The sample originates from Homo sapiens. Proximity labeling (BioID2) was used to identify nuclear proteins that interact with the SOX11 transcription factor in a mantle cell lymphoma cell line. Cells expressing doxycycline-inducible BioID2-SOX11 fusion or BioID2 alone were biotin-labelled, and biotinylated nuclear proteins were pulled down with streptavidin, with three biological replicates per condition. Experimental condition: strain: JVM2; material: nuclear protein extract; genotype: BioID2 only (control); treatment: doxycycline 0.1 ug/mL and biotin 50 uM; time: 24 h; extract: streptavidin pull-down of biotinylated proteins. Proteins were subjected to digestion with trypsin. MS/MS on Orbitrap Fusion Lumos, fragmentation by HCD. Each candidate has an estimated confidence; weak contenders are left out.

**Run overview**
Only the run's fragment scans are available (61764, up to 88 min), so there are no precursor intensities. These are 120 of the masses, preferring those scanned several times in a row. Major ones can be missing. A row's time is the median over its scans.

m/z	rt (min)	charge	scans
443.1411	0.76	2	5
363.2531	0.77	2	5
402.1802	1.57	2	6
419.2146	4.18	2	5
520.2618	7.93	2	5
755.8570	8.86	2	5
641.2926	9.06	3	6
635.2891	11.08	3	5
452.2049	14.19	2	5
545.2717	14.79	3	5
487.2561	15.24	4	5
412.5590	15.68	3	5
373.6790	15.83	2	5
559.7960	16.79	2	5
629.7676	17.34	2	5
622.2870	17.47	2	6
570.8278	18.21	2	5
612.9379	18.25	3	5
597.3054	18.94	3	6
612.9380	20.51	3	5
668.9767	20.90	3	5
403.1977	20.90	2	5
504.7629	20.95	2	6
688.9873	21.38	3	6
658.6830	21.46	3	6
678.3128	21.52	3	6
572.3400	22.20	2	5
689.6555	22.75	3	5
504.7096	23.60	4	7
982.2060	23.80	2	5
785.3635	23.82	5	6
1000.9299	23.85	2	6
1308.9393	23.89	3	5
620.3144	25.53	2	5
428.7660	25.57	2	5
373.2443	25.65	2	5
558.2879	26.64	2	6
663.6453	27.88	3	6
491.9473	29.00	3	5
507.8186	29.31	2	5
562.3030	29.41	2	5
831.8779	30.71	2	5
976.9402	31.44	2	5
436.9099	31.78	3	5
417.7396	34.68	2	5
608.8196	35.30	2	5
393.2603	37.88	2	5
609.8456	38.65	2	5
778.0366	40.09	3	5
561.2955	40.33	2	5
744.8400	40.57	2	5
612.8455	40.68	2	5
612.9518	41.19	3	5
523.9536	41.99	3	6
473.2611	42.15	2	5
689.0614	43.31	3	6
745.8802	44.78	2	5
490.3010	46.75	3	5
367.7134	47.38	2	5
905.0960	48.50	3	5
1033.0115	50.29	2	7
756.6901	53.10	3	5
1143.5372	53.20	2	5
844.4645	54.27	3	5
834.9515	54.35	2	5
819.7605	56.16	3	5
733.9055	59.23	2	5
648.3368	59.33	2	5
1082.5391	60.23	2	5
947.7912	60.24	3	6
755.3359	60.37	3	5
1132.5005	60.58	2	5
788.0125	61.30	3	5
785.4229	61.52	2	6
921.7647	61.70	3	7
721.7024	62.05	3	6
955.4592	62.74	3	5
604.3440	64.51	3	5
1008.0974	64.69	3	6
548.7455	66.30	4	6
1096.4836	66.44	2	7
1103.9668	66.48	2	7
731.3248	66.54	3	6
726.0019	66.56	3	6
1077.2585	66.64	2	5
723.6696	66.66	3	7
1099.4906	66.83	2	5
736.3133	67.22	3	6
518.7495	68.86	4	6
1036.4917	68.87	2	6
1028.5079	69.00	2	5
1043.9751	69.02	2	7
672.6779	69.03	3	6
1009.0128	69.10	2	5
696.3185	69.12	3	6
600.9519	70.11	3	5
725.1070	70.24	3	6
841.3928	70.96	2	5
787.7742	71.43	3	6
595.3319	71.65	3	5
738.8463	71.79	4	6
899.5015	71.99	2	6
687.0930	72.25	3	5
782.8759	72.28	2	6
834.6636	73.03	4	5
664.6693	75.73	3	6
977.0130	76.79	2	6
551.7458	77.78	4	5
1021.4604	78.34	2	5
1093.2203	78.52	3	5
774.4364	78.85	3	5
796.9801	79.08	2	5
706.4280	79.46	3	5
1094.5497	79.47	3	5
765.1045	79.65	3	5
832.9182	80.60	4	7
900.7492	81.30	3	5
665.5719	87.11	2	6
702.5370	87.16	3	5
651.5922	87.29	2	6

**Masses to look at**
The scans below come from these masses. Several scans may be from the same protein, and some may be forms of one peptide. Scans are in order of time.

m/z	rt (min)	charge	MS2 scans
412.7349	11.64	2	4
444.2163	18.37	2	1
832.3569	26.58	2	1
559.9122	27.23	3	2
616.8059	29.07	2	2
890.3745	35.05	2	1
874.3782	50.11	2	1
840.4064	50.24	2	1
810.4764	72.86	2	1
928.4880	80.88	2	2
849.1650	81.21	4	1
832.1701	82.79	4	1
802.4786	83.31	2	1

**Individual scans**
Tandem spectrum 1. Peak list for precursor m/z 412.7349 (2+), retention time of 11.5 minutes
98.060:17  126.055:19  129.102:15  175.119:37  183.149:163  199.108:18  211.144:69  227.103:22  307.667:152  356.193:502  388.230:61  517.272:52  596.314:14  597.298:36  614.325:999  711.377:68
Peptide: LPPEVNR (confidence 99%)
From: Splicing factor 3B subunit 6 (SF3B6, Q9Y3B4)
Annotated peaks:
mz,ion
175.119,y1
388.230,y3
517.272,y4
614.325,y5
307.667,y5++
711.377,y6
356.193,y6++
211.144,b2
596.314,y5-H2O
597.298,y5-NH3
183.149,a2
199.108,internal PE-CO
227.103,internal PE

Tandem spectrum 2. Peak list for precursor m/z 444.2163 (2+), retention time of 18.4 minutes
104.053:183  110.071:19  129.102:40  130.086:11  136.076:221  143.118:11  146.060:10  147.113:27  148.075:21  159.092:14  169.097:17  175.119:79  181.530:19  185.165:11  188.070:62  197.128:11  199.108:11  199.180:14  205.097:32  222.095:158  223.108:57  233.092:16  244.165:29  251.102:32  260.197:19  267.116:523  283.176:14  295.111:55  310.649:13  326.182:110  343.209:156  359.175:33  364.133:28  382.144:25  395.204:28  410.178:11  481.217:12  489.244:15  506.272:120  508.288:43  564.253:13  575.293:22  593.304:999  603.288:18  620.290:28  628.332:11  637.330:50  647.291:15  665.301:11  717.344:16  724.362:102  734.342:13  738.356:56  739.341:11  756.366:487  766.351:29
Peptide: YSELYGR (confidence 90%)
From: Transcription initiation factor TFIID subunit 3 (TAF3, Q5VWG9)
Annotated peaks:
mz,ion
175.119,y1
395.204,y3
508.288,y4
637.330,y5
724.362,y6
251.102,b2
233.092,b2-H2O
223.108,a2
136.076,imm Y
Probably mixed in: MYSYPAR (2+, m/z 444.21): b2 295.111, y3 343.209, b3 382.144, y4 506.272, y5 593.304, y6 756.366

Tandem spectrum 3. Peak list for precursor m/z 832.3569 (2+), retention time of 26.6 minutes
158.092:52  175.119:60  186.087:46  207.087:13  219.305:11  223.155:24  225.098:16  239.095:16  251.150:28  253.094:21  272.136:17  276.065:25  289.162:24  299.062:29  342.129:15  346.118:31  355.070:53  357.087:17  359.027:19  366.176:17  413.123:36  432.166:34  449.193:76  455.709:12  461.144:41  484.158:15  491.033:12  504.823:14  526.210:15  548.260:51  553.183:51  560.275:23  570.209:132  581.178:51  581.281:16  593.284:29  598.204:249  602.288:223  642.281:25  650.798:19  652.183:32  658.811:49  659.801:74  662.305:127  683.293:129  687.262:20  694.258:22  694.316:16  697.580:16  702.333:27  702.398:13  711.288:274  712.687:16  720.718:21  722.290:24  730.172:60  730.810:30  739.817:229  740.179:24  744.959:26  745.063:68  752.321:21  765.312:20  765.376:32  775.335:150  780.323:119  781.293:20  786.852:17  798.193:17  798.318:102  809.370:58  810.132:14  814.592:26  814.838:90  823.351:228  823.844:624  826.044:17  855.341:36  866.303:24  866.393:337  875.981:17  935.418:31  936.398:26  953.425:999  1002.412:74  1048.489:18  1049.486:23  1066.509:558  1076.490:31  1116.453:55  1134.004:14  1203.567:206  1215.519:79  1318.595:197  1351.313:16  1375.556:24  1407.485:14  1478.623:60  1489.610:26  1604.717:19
Peptide: NAC(cam)DHLSGFNVC(cam)NR (confidence 99%)
From: Splicing factor 3B subunit 6 (SF3B6, Q9Y3B4)
Annotated peaks:
mz,ion
175.119,y1
289.162,y2
449.193,y3
548.260,y4
662.305,y5
809.370,y6
866.393,y7
953.425,y8
1066.509,y9
1203.567,y10
602.288,y10++
1318.595,y11
659.801,y11++
1478.623,y12
739.817,y12++
775.335,y13++
186.087,b2
346.118,b3
461.144,b4
598.204,b5
711.288,b6
798.318,b7
855.341,b8
1002.412,b9
1116.453,b10
1215.519,b11
1375.556,b12
272.136,y2-NH3
432.166,y3-NH3
935.418,y8-H2O
936.398,y8-NH3
1049.486,y9-NH3
593.284,y10-H2O++
650.798,y11-H2O++
730.810,y12-H2O++
581.178,b5-NH3
694.258,b6-NH3
781.293,b7-NH3
158.092,a2
570.209,a5
683.293,a6
823.351,p-H2O++
823.844,p-NH3++
223.155,internal HL-CO
225.098,internal DH-CO
251.150,internal HL
253.094,internal DH
276.065,internal C(cam)D
366.176,internal DHL
413.123,internal C(cam)DH
484.158,internal AC(cam)DH
526.210,internal C(cam)DHL

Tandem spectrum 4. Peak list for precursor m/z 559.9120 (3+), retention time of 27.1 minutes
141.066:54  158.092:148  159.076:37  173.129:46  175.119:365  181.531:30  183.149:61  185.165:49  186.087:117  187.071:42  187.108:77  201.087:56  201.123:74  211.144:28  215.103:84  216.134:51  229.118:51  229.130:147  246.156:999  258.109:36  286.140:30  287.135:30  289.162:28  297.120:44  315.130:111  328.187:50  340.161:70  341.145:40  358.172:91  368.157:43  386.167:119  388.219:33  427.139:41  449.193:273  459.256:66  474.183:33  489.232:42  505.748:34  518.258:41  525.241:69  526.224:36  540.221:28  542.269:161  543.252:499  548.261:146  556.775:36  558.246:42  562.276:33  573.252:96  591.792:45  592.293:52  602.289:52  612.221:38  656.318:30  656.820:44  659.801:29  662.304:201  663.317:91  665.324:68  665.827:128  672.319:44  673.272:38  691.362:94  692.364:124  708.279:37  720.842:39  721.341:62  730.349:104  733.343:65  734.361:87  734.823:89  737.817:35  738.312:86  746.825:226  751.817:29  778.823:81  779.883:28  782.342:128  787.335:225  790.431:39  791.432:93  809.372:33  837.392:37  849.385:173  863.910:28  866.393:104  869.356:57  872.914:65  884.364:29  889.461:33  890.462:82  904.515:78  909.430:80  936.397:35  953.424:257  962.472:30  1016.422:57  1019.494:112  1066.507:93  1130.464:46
Against scan 3, the neutral mass is about 14.01 Da heavier. Recurring here: that scan's y4, y5, y6, y7, y8, y9, y10++ and y11++. Moved by the same mass, divided by the ion's charge: that scan's b5 to 612.221, b8 to 869.356, b9 to 1016.422, b10 to 1130.464, y12++ to 746.825.
Peptide: NAC(pam)DHLSGFNVC(cam)NR (confidence 90%)
From: Splicing factor 3B subunit 6 (SF3B6, Q9Y3B4)
Annotated peaks:
mz,ion
175.119,y1
289.162,y2
449.193,y3
548.261,y4
662.304,y5
809.372,y6
866.393,y7
953.424,y8
1066.507,y9
602.289,y10++
659.801,y11++
746.825,y12++
782.342,y13++
186.087,b2
612.221,b5
869.356,b8
1016.422,b9
1130.464,b10
936.397,y8-NH3
525.241,y9-NH3++
737.817,y12-H2O++
738.312,y12-NH3++
708.279,b6-NH3
158.092,a2
427.139,internal C(pam)DH
540.221,internal C(pam)DHL

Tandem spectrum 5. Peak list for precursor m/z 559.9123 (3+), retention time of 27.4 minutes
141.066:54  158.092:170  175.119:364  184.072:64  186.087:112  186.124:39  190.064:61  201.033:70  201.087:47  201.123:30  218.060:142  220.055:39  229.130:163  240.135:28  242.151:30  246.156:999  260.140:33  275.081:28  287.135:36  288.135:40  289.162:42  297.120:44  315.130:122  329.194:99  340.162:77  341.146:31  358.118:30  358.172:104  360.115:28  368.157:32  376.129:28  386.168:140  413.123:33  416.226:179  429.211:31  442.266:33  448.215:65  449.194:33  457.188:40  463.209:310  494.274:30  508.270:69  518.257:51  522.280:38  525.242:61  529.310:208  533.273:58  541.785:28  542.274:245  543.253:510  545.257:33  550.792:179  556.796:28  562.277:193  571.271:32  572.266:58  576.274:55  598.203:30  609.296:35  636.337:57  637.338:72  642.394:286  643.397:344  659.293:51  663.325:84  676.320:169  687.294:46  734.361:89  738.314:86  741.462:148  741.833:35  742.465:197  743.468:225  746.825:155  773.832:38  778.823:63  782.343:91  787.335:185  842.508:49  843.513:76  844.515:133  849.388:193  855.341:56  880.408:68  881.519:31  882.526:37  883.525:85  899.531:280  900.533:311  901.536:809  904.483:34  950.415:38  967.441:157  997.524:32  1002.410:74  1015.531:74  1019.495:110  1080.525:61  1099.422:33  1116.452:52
The same precursor as scan 4 and at about the same time. A modification may sit on another residue here, which would move the fragments between the two sites. The peaks in common include scan 4's b2, y1, y2, y12++ and y13++.
Peptide: NAC(cam)DHLSGFNVC(pam)NR (confidence 90%)
From: Splicing factor 3B subunit 6 (SF3B6, Q9Y3B4)
Annotated peaks:
mz,ion
175.119,y1
289.162,y2
463.209,y3
562.277,y4
676.320,y5
880.408,y7
967.441,y8
1080.525,y9
609.296,y10++
746.825,y12++
782.343,y13++
186.087,b2
598.203,b5
855.341,b8
1002.410,b9
1116.452,b10
659.293,y5-NH3
950.415,y8-NH3
738.314,y12-NH3++
773.832,y13-NH3++
1099.422,b10-NH3
158.092,a2
413.123,internal C(cam)DH

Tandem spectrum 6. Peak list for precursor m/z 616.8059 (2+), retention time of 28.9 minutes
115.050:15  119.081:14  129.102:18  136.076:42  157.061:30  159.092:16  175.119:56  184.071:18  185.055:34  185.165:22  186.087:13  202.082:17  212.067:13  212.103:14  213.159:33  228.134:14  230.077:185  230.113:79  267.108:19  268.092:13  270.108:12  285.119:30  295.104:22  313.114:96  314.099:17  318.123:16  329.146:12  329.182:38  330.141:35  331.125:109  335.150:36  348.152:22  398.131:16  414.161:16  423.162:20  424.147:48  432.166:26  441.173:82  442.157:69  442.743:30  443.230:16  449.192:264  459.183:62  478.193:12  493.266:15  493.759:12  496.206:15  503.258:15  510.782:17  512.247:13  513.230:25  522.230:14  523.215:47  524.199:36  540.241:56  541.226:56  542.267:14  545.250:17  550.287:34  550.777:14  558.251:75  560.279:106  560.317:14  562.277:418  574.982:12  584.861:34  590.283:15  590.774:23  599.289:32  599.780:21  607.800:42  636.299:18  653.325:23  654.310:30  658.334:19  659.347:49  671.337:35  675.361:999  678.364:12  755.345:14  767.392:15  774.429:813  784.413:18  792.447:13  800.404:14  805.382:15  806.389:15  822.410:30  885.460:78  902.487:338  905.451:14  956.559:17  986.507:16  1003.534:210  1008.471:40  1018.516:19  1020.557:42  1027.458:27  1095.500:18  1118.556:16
Peptide: NN(deam)TQVLINC(cam)R (confidence 85%) / N(deam)NTQVLINC(cam)R (confidence 15%)
From: Small nuclear ribonucleoprotein Sm D2 (SNRPD2, P62316)
Annotated peaks (top candidate):
mz,ion
175.119,y1
335.150,y2
449.192,y3
562.277,y4
675.361,y5
774.429,y6
902.487,y7
1003.534,y8
1118.556,y9
230.077,b2
331.125,b3
459.183,b4
558.251,b5
671.337,b6
784.413,b7
318.123,y2-NH3
432.166,y3-NH3
545.250,y4-NH3
658.334,y5-NH3
885.460,y7-NH3
443.230,y7-NH3++
986.507,y8-NH3
493.266,y8-H2O++
493.759,y8-NH3++
550.777,y9-H2O++
212.067,b2-H2O
313.114,b3-H2O
314.099,b3-NH3
441.173,b4-H2O
442.157,b4-NH3
540.241,b5-H2O
541.226,b5-NH3
653.325,b6-H2O
654.310,b6-NH3
767.392,b7-NH3
202.082,a2
607.800,p-H2O++
185.165,internal VL-CO
212.103,internal TQ-H2O
213.159,internal VL
228.134,internal QV
230.113,internal TQ
329.182,internal TQV

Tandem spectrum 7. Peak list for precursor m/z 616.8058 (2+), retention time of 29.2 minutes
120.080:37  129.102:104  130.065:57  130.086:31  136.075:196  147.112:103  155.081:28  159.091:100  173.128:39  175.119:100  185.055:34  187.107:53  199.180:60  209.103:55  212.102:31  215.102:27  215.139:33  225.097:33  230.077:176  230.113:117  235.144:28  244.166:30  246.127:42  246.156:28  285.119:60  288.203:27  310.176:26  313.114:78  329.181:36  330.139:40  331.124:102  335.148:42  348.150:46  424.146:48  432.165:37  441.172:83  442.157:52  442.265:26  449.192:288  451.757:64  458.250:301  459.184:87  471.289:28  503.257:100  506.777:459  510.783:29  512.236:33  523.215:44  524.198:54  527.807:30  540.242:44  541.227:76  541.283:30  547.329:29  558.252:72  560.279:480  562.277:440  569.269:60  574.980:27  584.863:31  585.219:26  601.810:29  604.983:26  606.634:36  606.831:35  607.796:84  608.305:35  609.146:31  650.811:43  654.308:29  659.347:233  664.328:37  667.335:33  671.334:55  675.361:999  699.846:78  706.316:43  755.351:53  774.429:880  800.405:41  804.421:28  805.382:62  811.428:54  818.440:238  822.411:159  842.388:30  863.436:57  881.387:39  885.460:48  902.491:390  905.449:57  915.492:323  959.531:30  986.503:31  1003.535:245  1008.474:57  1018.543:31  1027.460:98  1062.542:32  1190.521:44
Same precursor as scan 6 and at about the same time. Recurring here: that scan's y1, y2, y3, y4, y5, y6, y7 and y8.
Peptide: NN(deam)TQVLINC(cam)R (confidence 70%) / N(deam)NTQVLINC(cam)R (confidence 30%)
From: Small nuclear ribonucleoprotein Sm D2 (SNRPD2, P62316)
Annotated peaks (top candidate):
mz,ion
175.119,y1
335.148,y2
449.192,y3
562.277,y4
675.361,y5
774.429,y6
902.491,y7
1003.535,y8
230.077,b2
331.124,b3
459.184,b4
558.252,b5
671.334,b6
432.165,y3-NH3
885.460,y7-NH3
986.503,y8-NH3
313.114,b3-H2O
441.172,b4-H2O
442.157,b4-NH3
540.242,b5-H2O
541.227,b5-NH3
654.308,b6-NH3
607.796,p-H2O++
212.102,internal TQ-H2O
230.113,internal TQ
329.181,internal TQV
442.265,internal TQVL

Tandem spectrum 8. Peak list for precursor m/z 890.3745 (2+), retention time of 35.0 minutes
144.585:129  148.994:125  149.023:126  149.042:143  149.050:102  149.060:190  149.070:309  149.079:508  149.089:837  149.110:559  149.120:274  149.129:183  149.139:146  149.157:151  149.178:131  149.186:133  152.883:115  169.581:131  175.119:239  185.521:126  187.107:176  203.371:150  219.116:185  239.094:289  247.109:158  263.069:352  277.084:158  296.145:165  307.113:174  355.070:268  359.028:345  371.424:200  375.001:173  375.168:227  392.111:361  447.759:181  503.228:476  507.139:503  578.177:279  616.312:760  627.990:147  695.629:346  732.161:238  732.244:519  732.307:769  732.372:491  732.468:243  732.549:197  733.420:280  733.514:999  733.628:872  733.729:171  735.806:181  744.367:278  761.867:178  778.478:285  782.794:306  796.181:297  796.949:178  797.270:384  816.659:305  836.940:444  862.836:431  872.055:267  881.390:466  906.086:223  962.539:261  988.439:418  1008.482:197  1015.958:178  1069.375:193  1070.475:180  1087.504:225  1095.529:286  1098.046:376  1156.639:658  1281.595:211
Peptide: M(ox)VQQLQEDVDM(ox)EDAP (confidence 90%)
From: Probable ribosome biogenesis protein RLP24 (RSL24D1, Q9UHA3)
Annotated peaks:
mz,ion
187.107,y2
247.109,b2
375.168,b3
503.228,b4
616.312,b5
744.367,b6
988.439,b8
1087.504,b9
1070.475,b9-NH3
219.116,a2

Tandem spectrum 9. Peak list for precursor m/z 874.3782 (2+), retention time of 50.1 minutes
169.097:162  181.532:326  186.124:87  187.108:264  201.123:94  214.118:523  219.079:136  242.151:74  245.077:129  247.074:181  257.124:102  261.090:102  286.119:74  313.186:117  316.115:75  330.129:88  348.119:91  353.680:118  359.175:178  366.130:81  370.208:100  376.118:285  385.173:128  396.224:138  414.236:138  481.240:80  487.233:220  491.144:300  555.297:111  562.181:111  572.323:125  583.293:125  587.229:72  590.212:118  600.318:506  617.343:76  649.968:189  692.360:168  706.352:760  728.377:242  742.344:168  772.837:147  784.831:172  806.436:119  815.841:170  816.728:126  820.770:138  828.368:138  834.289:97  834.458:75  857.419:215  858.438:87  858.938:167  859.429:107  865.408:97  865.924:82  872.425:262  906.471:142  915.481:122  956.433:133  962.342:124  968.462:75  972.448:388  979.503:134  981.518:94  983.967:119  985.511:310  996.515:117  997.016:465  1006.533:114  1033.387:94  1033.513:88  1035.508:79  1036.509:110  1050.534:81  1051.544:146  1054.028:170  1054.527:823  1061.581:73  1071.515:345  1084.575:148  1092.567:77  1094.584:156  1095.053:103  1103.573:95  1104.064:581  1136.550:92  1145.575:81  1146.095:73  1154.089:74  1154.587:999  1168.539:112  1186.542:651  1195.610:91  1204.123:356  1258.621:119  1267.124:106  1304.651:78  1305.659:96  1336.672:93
Peptide: MVQQLQEDVDMEDAP (confidence 99%)
From: Probable ribosome biogenesis protein RLP24 (RSL24D1, Q9UHA3)
Annotated peaks:
mz,ion
187.108,y2
359.175,b3
487.233,b4
600.318,b5
728.377,b6
857.419,b7
972.448,b8
1071.515,b9
1186.542,b10
169.097,y2-H2O
583.293,b5-NH3
1168.539,b10-H2O
572.323,a5

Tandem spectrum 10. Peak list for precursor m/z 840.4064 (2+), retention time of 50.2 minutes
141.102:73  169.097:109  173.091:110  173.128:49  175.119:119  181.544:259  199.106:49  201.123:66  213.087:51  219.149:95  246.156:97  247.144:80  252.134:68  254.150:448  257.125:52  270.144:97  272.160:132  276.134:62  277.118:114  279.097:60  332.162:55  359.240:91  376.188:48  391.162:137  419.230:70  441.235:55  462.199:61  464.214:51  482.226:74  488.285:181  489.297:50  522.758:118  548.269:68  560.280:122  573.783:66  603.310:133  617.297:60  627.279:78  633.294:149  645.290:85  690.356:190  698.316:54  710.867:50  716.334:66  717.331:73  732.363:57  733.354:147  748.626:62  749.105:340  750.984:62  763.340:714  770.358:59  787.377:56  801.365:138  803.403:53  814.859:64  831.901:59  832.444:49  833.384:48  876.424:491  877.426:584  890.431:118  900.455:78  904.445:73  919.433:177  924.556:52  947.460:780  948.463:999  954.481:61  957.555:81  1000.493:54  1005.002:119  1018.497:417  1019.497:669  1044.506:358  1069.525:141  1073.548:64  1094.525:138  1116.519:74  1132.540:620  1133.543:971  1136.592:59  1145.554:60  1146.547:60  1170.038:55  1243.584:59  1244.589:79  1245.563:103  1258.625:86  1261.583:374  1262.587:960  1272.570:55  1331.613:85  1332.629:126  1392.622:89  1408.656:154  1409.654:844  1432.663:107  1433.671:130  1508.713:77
Peptide: ATVFENAAIC(cam)DEIAR (confidence 99%)
From: Transforming growth factor beta regulator 1 (TBRG1, Q3YBR2)
Annotated peaks:
mz,ion
175.119,y1
246.156,y2
359.240,y3
488.285,y4
603.310,y5
763.340,y6
876.424,y7
947.460,y8
1018.497,y9
1132.540,y10
1261.583,y11
1408.656,y12
173.091,b2
272.160,b3
419.230,b4
548.269,b5
733.354,b7
1000.493,y9-H2O
254.150,b3-H2O
645.290,b6-NH3
257.125,internal NAA
376.188,internal VFE
391.162,internal FEN
462.199,internal FENA

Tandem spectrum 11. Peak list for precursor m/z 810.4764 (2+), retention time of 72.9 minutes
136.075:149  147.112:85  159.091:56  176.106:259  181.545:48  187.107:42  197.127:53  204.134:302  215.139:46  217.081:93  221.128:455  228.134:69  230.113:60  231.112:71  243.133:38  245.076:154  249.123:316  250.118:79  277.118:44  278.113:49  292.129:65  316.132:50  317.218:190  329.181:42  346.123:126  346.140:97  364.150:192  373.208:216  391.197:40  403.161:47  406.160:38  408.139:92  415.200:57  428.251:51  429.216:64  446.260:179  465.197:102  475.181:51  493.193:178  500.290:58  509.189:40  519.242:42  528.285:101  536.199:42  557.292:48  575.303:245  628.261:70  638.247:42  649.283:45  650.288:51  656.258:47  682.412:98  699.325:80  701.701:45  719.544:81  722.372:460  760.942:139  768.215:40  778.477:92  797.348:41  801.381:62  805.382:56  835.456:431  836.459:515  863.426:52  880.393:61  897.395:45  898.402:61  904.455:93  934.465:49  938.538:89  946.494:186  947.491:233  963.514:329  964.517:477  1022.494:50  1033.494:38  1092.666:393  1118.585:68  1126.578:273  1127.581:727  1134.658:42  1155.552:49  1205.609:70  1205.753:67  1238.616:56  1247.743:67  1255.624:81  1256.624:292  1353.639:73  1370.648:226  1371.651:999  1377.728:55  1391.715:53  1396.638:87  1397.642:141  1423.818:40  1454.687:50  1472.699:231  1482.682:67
Peptide: VPAM(ox)LPSLLPVLPEK (confidence 90%)
From: Transcription initiation factor TFIID subunit 3 (TAF3, Q5VWG9)
Annotated peaks:
mz,ion
147.112,y1
373.208,y3
682.412,y6
1092.666,y10
1205.753,y11
1423.818,y13
760.942,y14++
197.127,b2
415.200,b4
528.285,b5
938.538,b9
1134.658,b11
1247.743,b12
778.477,y7-NH3
500.290,a5
Probably mixed in: FTDEYQLFEELGK (2+, m/z 809.89): y2 204.134, b2 249.123, y3 317.218, b3 364.150, y4 446.260, b4 493.193, y5 575.303, b5 656.258, y6 722.372, y7 835.456, b7 897.395, y8 963.514, y9 1126.578, y10 1255.624, y11 1370.648

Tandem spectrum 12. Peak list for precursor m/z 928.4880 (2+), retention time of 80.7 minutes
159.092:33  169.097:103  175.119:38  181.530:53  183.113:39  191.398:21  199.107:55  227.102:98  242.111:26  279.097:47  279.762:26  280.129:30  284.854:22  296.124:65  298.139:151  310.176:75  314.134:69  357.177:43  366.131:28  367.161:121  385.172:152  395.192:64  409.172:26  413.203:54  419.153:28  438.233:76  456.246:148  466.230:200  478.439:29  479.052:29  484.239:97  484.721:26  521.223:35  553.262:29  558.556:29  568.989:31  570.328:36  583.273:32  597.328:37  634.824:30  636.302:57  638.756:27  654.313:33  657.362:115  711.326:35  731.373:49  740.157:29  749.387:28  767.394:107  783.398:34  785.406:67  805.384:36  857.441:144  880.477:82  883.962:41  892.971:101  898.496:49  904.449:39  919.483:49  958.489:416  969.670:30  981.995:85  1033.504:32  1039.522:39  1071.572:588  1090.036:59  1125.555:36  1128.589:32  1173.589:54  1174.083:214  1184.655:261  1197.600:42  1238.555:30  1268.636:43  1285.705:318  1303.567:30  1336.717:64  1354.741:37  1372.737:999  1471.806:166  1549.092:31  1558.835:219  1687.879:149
Peptide: APESVSTIITAESIFYK (confidence 99%)
From: GATA zinc finger domain-containing protein 1 (GATAD1, Q8WUU5)
Annotated peaks:
mz,ion
310.176,y2
570.328,y4
657.362,y5
857.441,y7
958.489,y8
1071.572,y9
1184.655,y10
1285.705,y11
1372.737,y12
1471.806,y13
1558.835,y14
1687.879,y15
892.971,y16++
169.097,b2
298.139,b3
385.172,b4
484.239,b5
785.406,b8
898.496,b9
883.962,y16-H2O++
280.129,b3-H2O
367.161,b4-H2O
466.230,b5-H2O
553.262,b6-H2O
654.313,b7-H2O
767.394,b8-H2O
880.477,b9-H2O
1268.636,b13-H2O
357.177,a4
456.246,a5
919.483,p-H2O++
199.107,internal PE-CO
227.102,internal PE
296.124,internal PES-H2O
314.134,internal PES
413.203,internal PESV

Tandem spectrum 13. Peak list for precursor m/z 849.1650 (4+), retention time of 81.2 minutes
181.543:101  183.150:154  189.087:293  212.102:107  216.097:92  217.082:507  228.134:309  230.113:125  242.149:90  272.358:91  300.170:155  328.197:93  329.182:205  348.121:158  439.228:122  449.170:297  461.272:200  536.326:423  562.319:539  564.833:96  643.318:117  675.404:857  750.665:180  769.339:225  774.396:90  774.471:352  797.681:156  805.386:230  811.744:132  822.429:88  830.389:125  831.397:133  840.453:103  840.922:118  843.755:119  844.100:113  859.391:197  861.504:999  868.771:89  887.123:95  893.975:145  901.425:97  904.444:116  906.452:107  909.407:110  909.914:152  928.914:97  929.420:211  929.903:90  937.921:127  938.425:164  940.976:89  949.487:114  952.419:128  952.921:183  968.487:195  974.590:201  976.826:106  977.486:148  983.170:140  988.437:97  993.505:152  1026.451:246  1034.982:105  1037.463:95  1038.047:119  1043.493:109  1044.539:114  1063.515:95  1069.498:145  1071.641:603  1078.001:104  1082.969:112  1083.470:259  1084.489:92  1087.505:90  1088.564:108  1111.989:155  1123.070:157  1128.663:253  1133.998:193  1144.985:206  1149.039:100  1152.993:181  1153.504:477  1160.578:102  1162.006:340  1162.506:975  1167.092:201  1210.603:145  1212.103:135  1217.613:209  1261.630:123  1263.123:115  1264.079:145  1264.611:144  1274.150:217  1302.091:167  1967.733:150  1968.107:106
Peptide: SEMTPEELQK(cm)REEEEFNTGPLSVLTQSVK (confidence 35%)
From: Small nuclear ribonucleoprotein Sm D2 (SNRPD2, P62316), if the peptide is right
Annotated peaks:
mz,ion
461.272,y4
562.319,y5
675.404,y6
774.471,y7
861.504,y8
974.590,y9
1071.641,y10
536.326,y10++
1128.663,y11
564.833,y11++
217.082,b2
348.121,b3
449.170,b4
952.419,b15++
1082.969,b17++
1162.006,b19++
1152.993,b19-H2O++
189.087,a2
952.921,b15++ 13C
1083.470,b17++ 13C
1153.504,b19-H2O++ 13C

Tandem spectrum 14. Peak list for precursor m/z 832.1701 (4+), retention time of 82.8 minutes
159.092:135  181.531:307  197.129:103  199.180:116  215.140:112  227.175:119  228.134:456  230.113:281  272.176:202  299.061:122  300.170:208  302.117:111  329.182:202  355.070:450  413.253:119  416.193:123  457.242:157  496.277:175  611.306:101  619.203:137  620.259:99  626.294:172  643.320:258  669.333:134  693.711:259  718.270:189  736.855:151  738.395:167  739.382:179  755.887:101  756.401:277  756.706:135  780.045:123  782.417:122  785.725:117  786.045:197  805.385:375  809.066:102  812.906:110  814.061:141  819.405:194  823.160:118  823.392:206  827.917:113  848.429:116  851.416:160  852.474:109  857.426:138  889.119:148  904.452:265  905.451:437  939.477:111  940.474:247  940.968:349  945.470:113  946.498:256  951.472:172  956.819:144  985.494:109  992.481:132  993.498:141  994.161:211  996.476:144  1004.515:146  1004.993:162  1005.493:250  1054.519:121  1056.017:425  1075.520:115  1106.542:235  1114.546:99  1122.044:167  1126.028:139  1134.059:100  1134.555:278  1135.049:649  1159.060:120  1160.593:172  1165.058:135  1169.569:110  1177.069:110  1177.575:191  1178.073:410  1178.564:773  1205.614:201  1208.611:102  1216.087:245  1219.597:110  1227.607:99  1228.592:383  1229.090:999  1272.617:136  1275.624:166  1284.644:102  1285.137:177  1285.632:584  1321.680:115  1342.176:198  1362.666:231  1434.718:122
Peptide: no confident match

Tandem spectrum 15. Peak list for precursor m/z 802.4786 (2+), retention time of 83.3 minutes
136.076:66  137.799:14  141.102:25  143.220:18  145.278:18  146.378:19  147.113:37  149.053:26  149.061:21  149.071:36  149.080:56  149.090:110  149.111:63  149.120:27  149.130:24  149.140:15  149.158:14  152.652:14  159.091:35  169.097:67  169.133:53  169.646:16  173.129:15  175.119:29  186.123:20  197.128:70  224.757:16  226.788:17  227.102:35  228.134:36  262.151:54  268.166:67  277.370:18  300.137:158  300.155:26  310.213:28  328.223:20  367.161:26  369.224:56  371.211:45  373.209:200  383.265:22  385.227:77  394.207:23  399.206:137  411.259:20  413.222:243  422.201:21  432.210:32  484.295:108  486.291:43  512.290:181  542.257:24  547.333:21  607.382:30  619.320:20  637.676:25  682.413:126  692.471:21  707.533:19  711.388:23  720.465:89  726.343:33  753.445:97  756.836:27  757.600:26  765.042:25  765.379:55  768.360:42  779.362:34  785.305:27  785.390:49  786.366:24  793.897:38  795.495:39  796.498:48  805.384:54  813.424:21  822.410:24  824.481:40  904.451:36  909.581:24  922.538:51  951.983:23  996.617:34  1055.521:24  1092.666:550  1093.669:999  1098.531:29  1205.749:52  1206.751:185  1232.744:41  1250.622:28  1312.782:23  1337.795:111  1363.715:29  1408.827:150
Against scan 11, this peptide measures about 16.00 Da lighter. Shared peaks include that scan's b2, y1, y3, y6, y10 and y11. Moved by the same mass: scan 11's b4 to 399.206, b5 to 512.290, b9 to 922.538.
Peptide: VPAMLPSLLPVLPEK (confidence 99%)
From: Transcription initiation factor TFIID subunit 3 (TAF3, Q5VWG9)
Annotated peaks:
mz,ion
147.113,y1
373.209,y3
486.291,y4
682.413,y6
795.495,y7
1092.666,y10
1205.749,y11
197.128,b2
268.166,b3
399.206,b4
512.290,b5
922.538,b9
169.133,a2
371.211,a4
484.295,a5
300.137,internal PAM
310.213,internal LPV
411.259,internal LPSL
413.222,internal PAML
607.382,internal PSLLPV

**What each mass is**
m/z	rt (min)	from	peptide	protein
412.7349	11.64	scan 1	LPPEVNR	SF3B6
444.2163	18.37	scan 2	YSELYGR	TAF3
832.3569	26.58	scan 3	NAC(cam)DHLSGFNVC(cam)NR	SF3B6
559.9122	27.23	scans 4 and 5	NAC(pam)DHLSGFNVC(cam)NR	SF3B6
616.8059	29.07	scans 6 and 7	NN(deam)TQVLINC(cam)R (site uncertain)	SNRPD2
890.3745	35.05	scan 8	M(ox)VQQLQEDVDM(ox)EDAP	RSL24D1
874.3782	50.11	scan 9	MVQQLQEDVDMEDAP	RSL24D1
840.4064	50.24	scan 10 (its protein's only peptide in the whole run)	ATVFENAAIC(cam)DEIAR	TBRG1 (rests on one peptide)
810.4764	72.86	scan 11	VPAM(ox)LPSLLPVLPEK	TAF3
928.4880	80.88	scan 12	APESVSTIITAESIFYK	GATAD1
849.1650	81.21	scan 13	SEMTPEELQK(cm)REEEEFNTGPLSVLTQSVK (only a guess)	SNRPD2, if the peptide is right
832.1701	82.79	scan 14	unknown	-
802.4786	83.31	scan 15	VPAMLPSLLPVLPEK	TAF3

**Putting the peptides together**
- Scans 1, 3, 4 and 5: 2 peptides of Splicing factor 3B subunit 6 (SF3B6, Q9Y3B4). These scans cover residues 13-19 and 72-85 of its 125 residues.
- Scans 2, 11 and 15: 2 peptides of Transcription initiation factor TFIID subunit 3 (TAF3, Q5VWG9). These scans cover residues 52-58 and 674-688 of its 929 residues.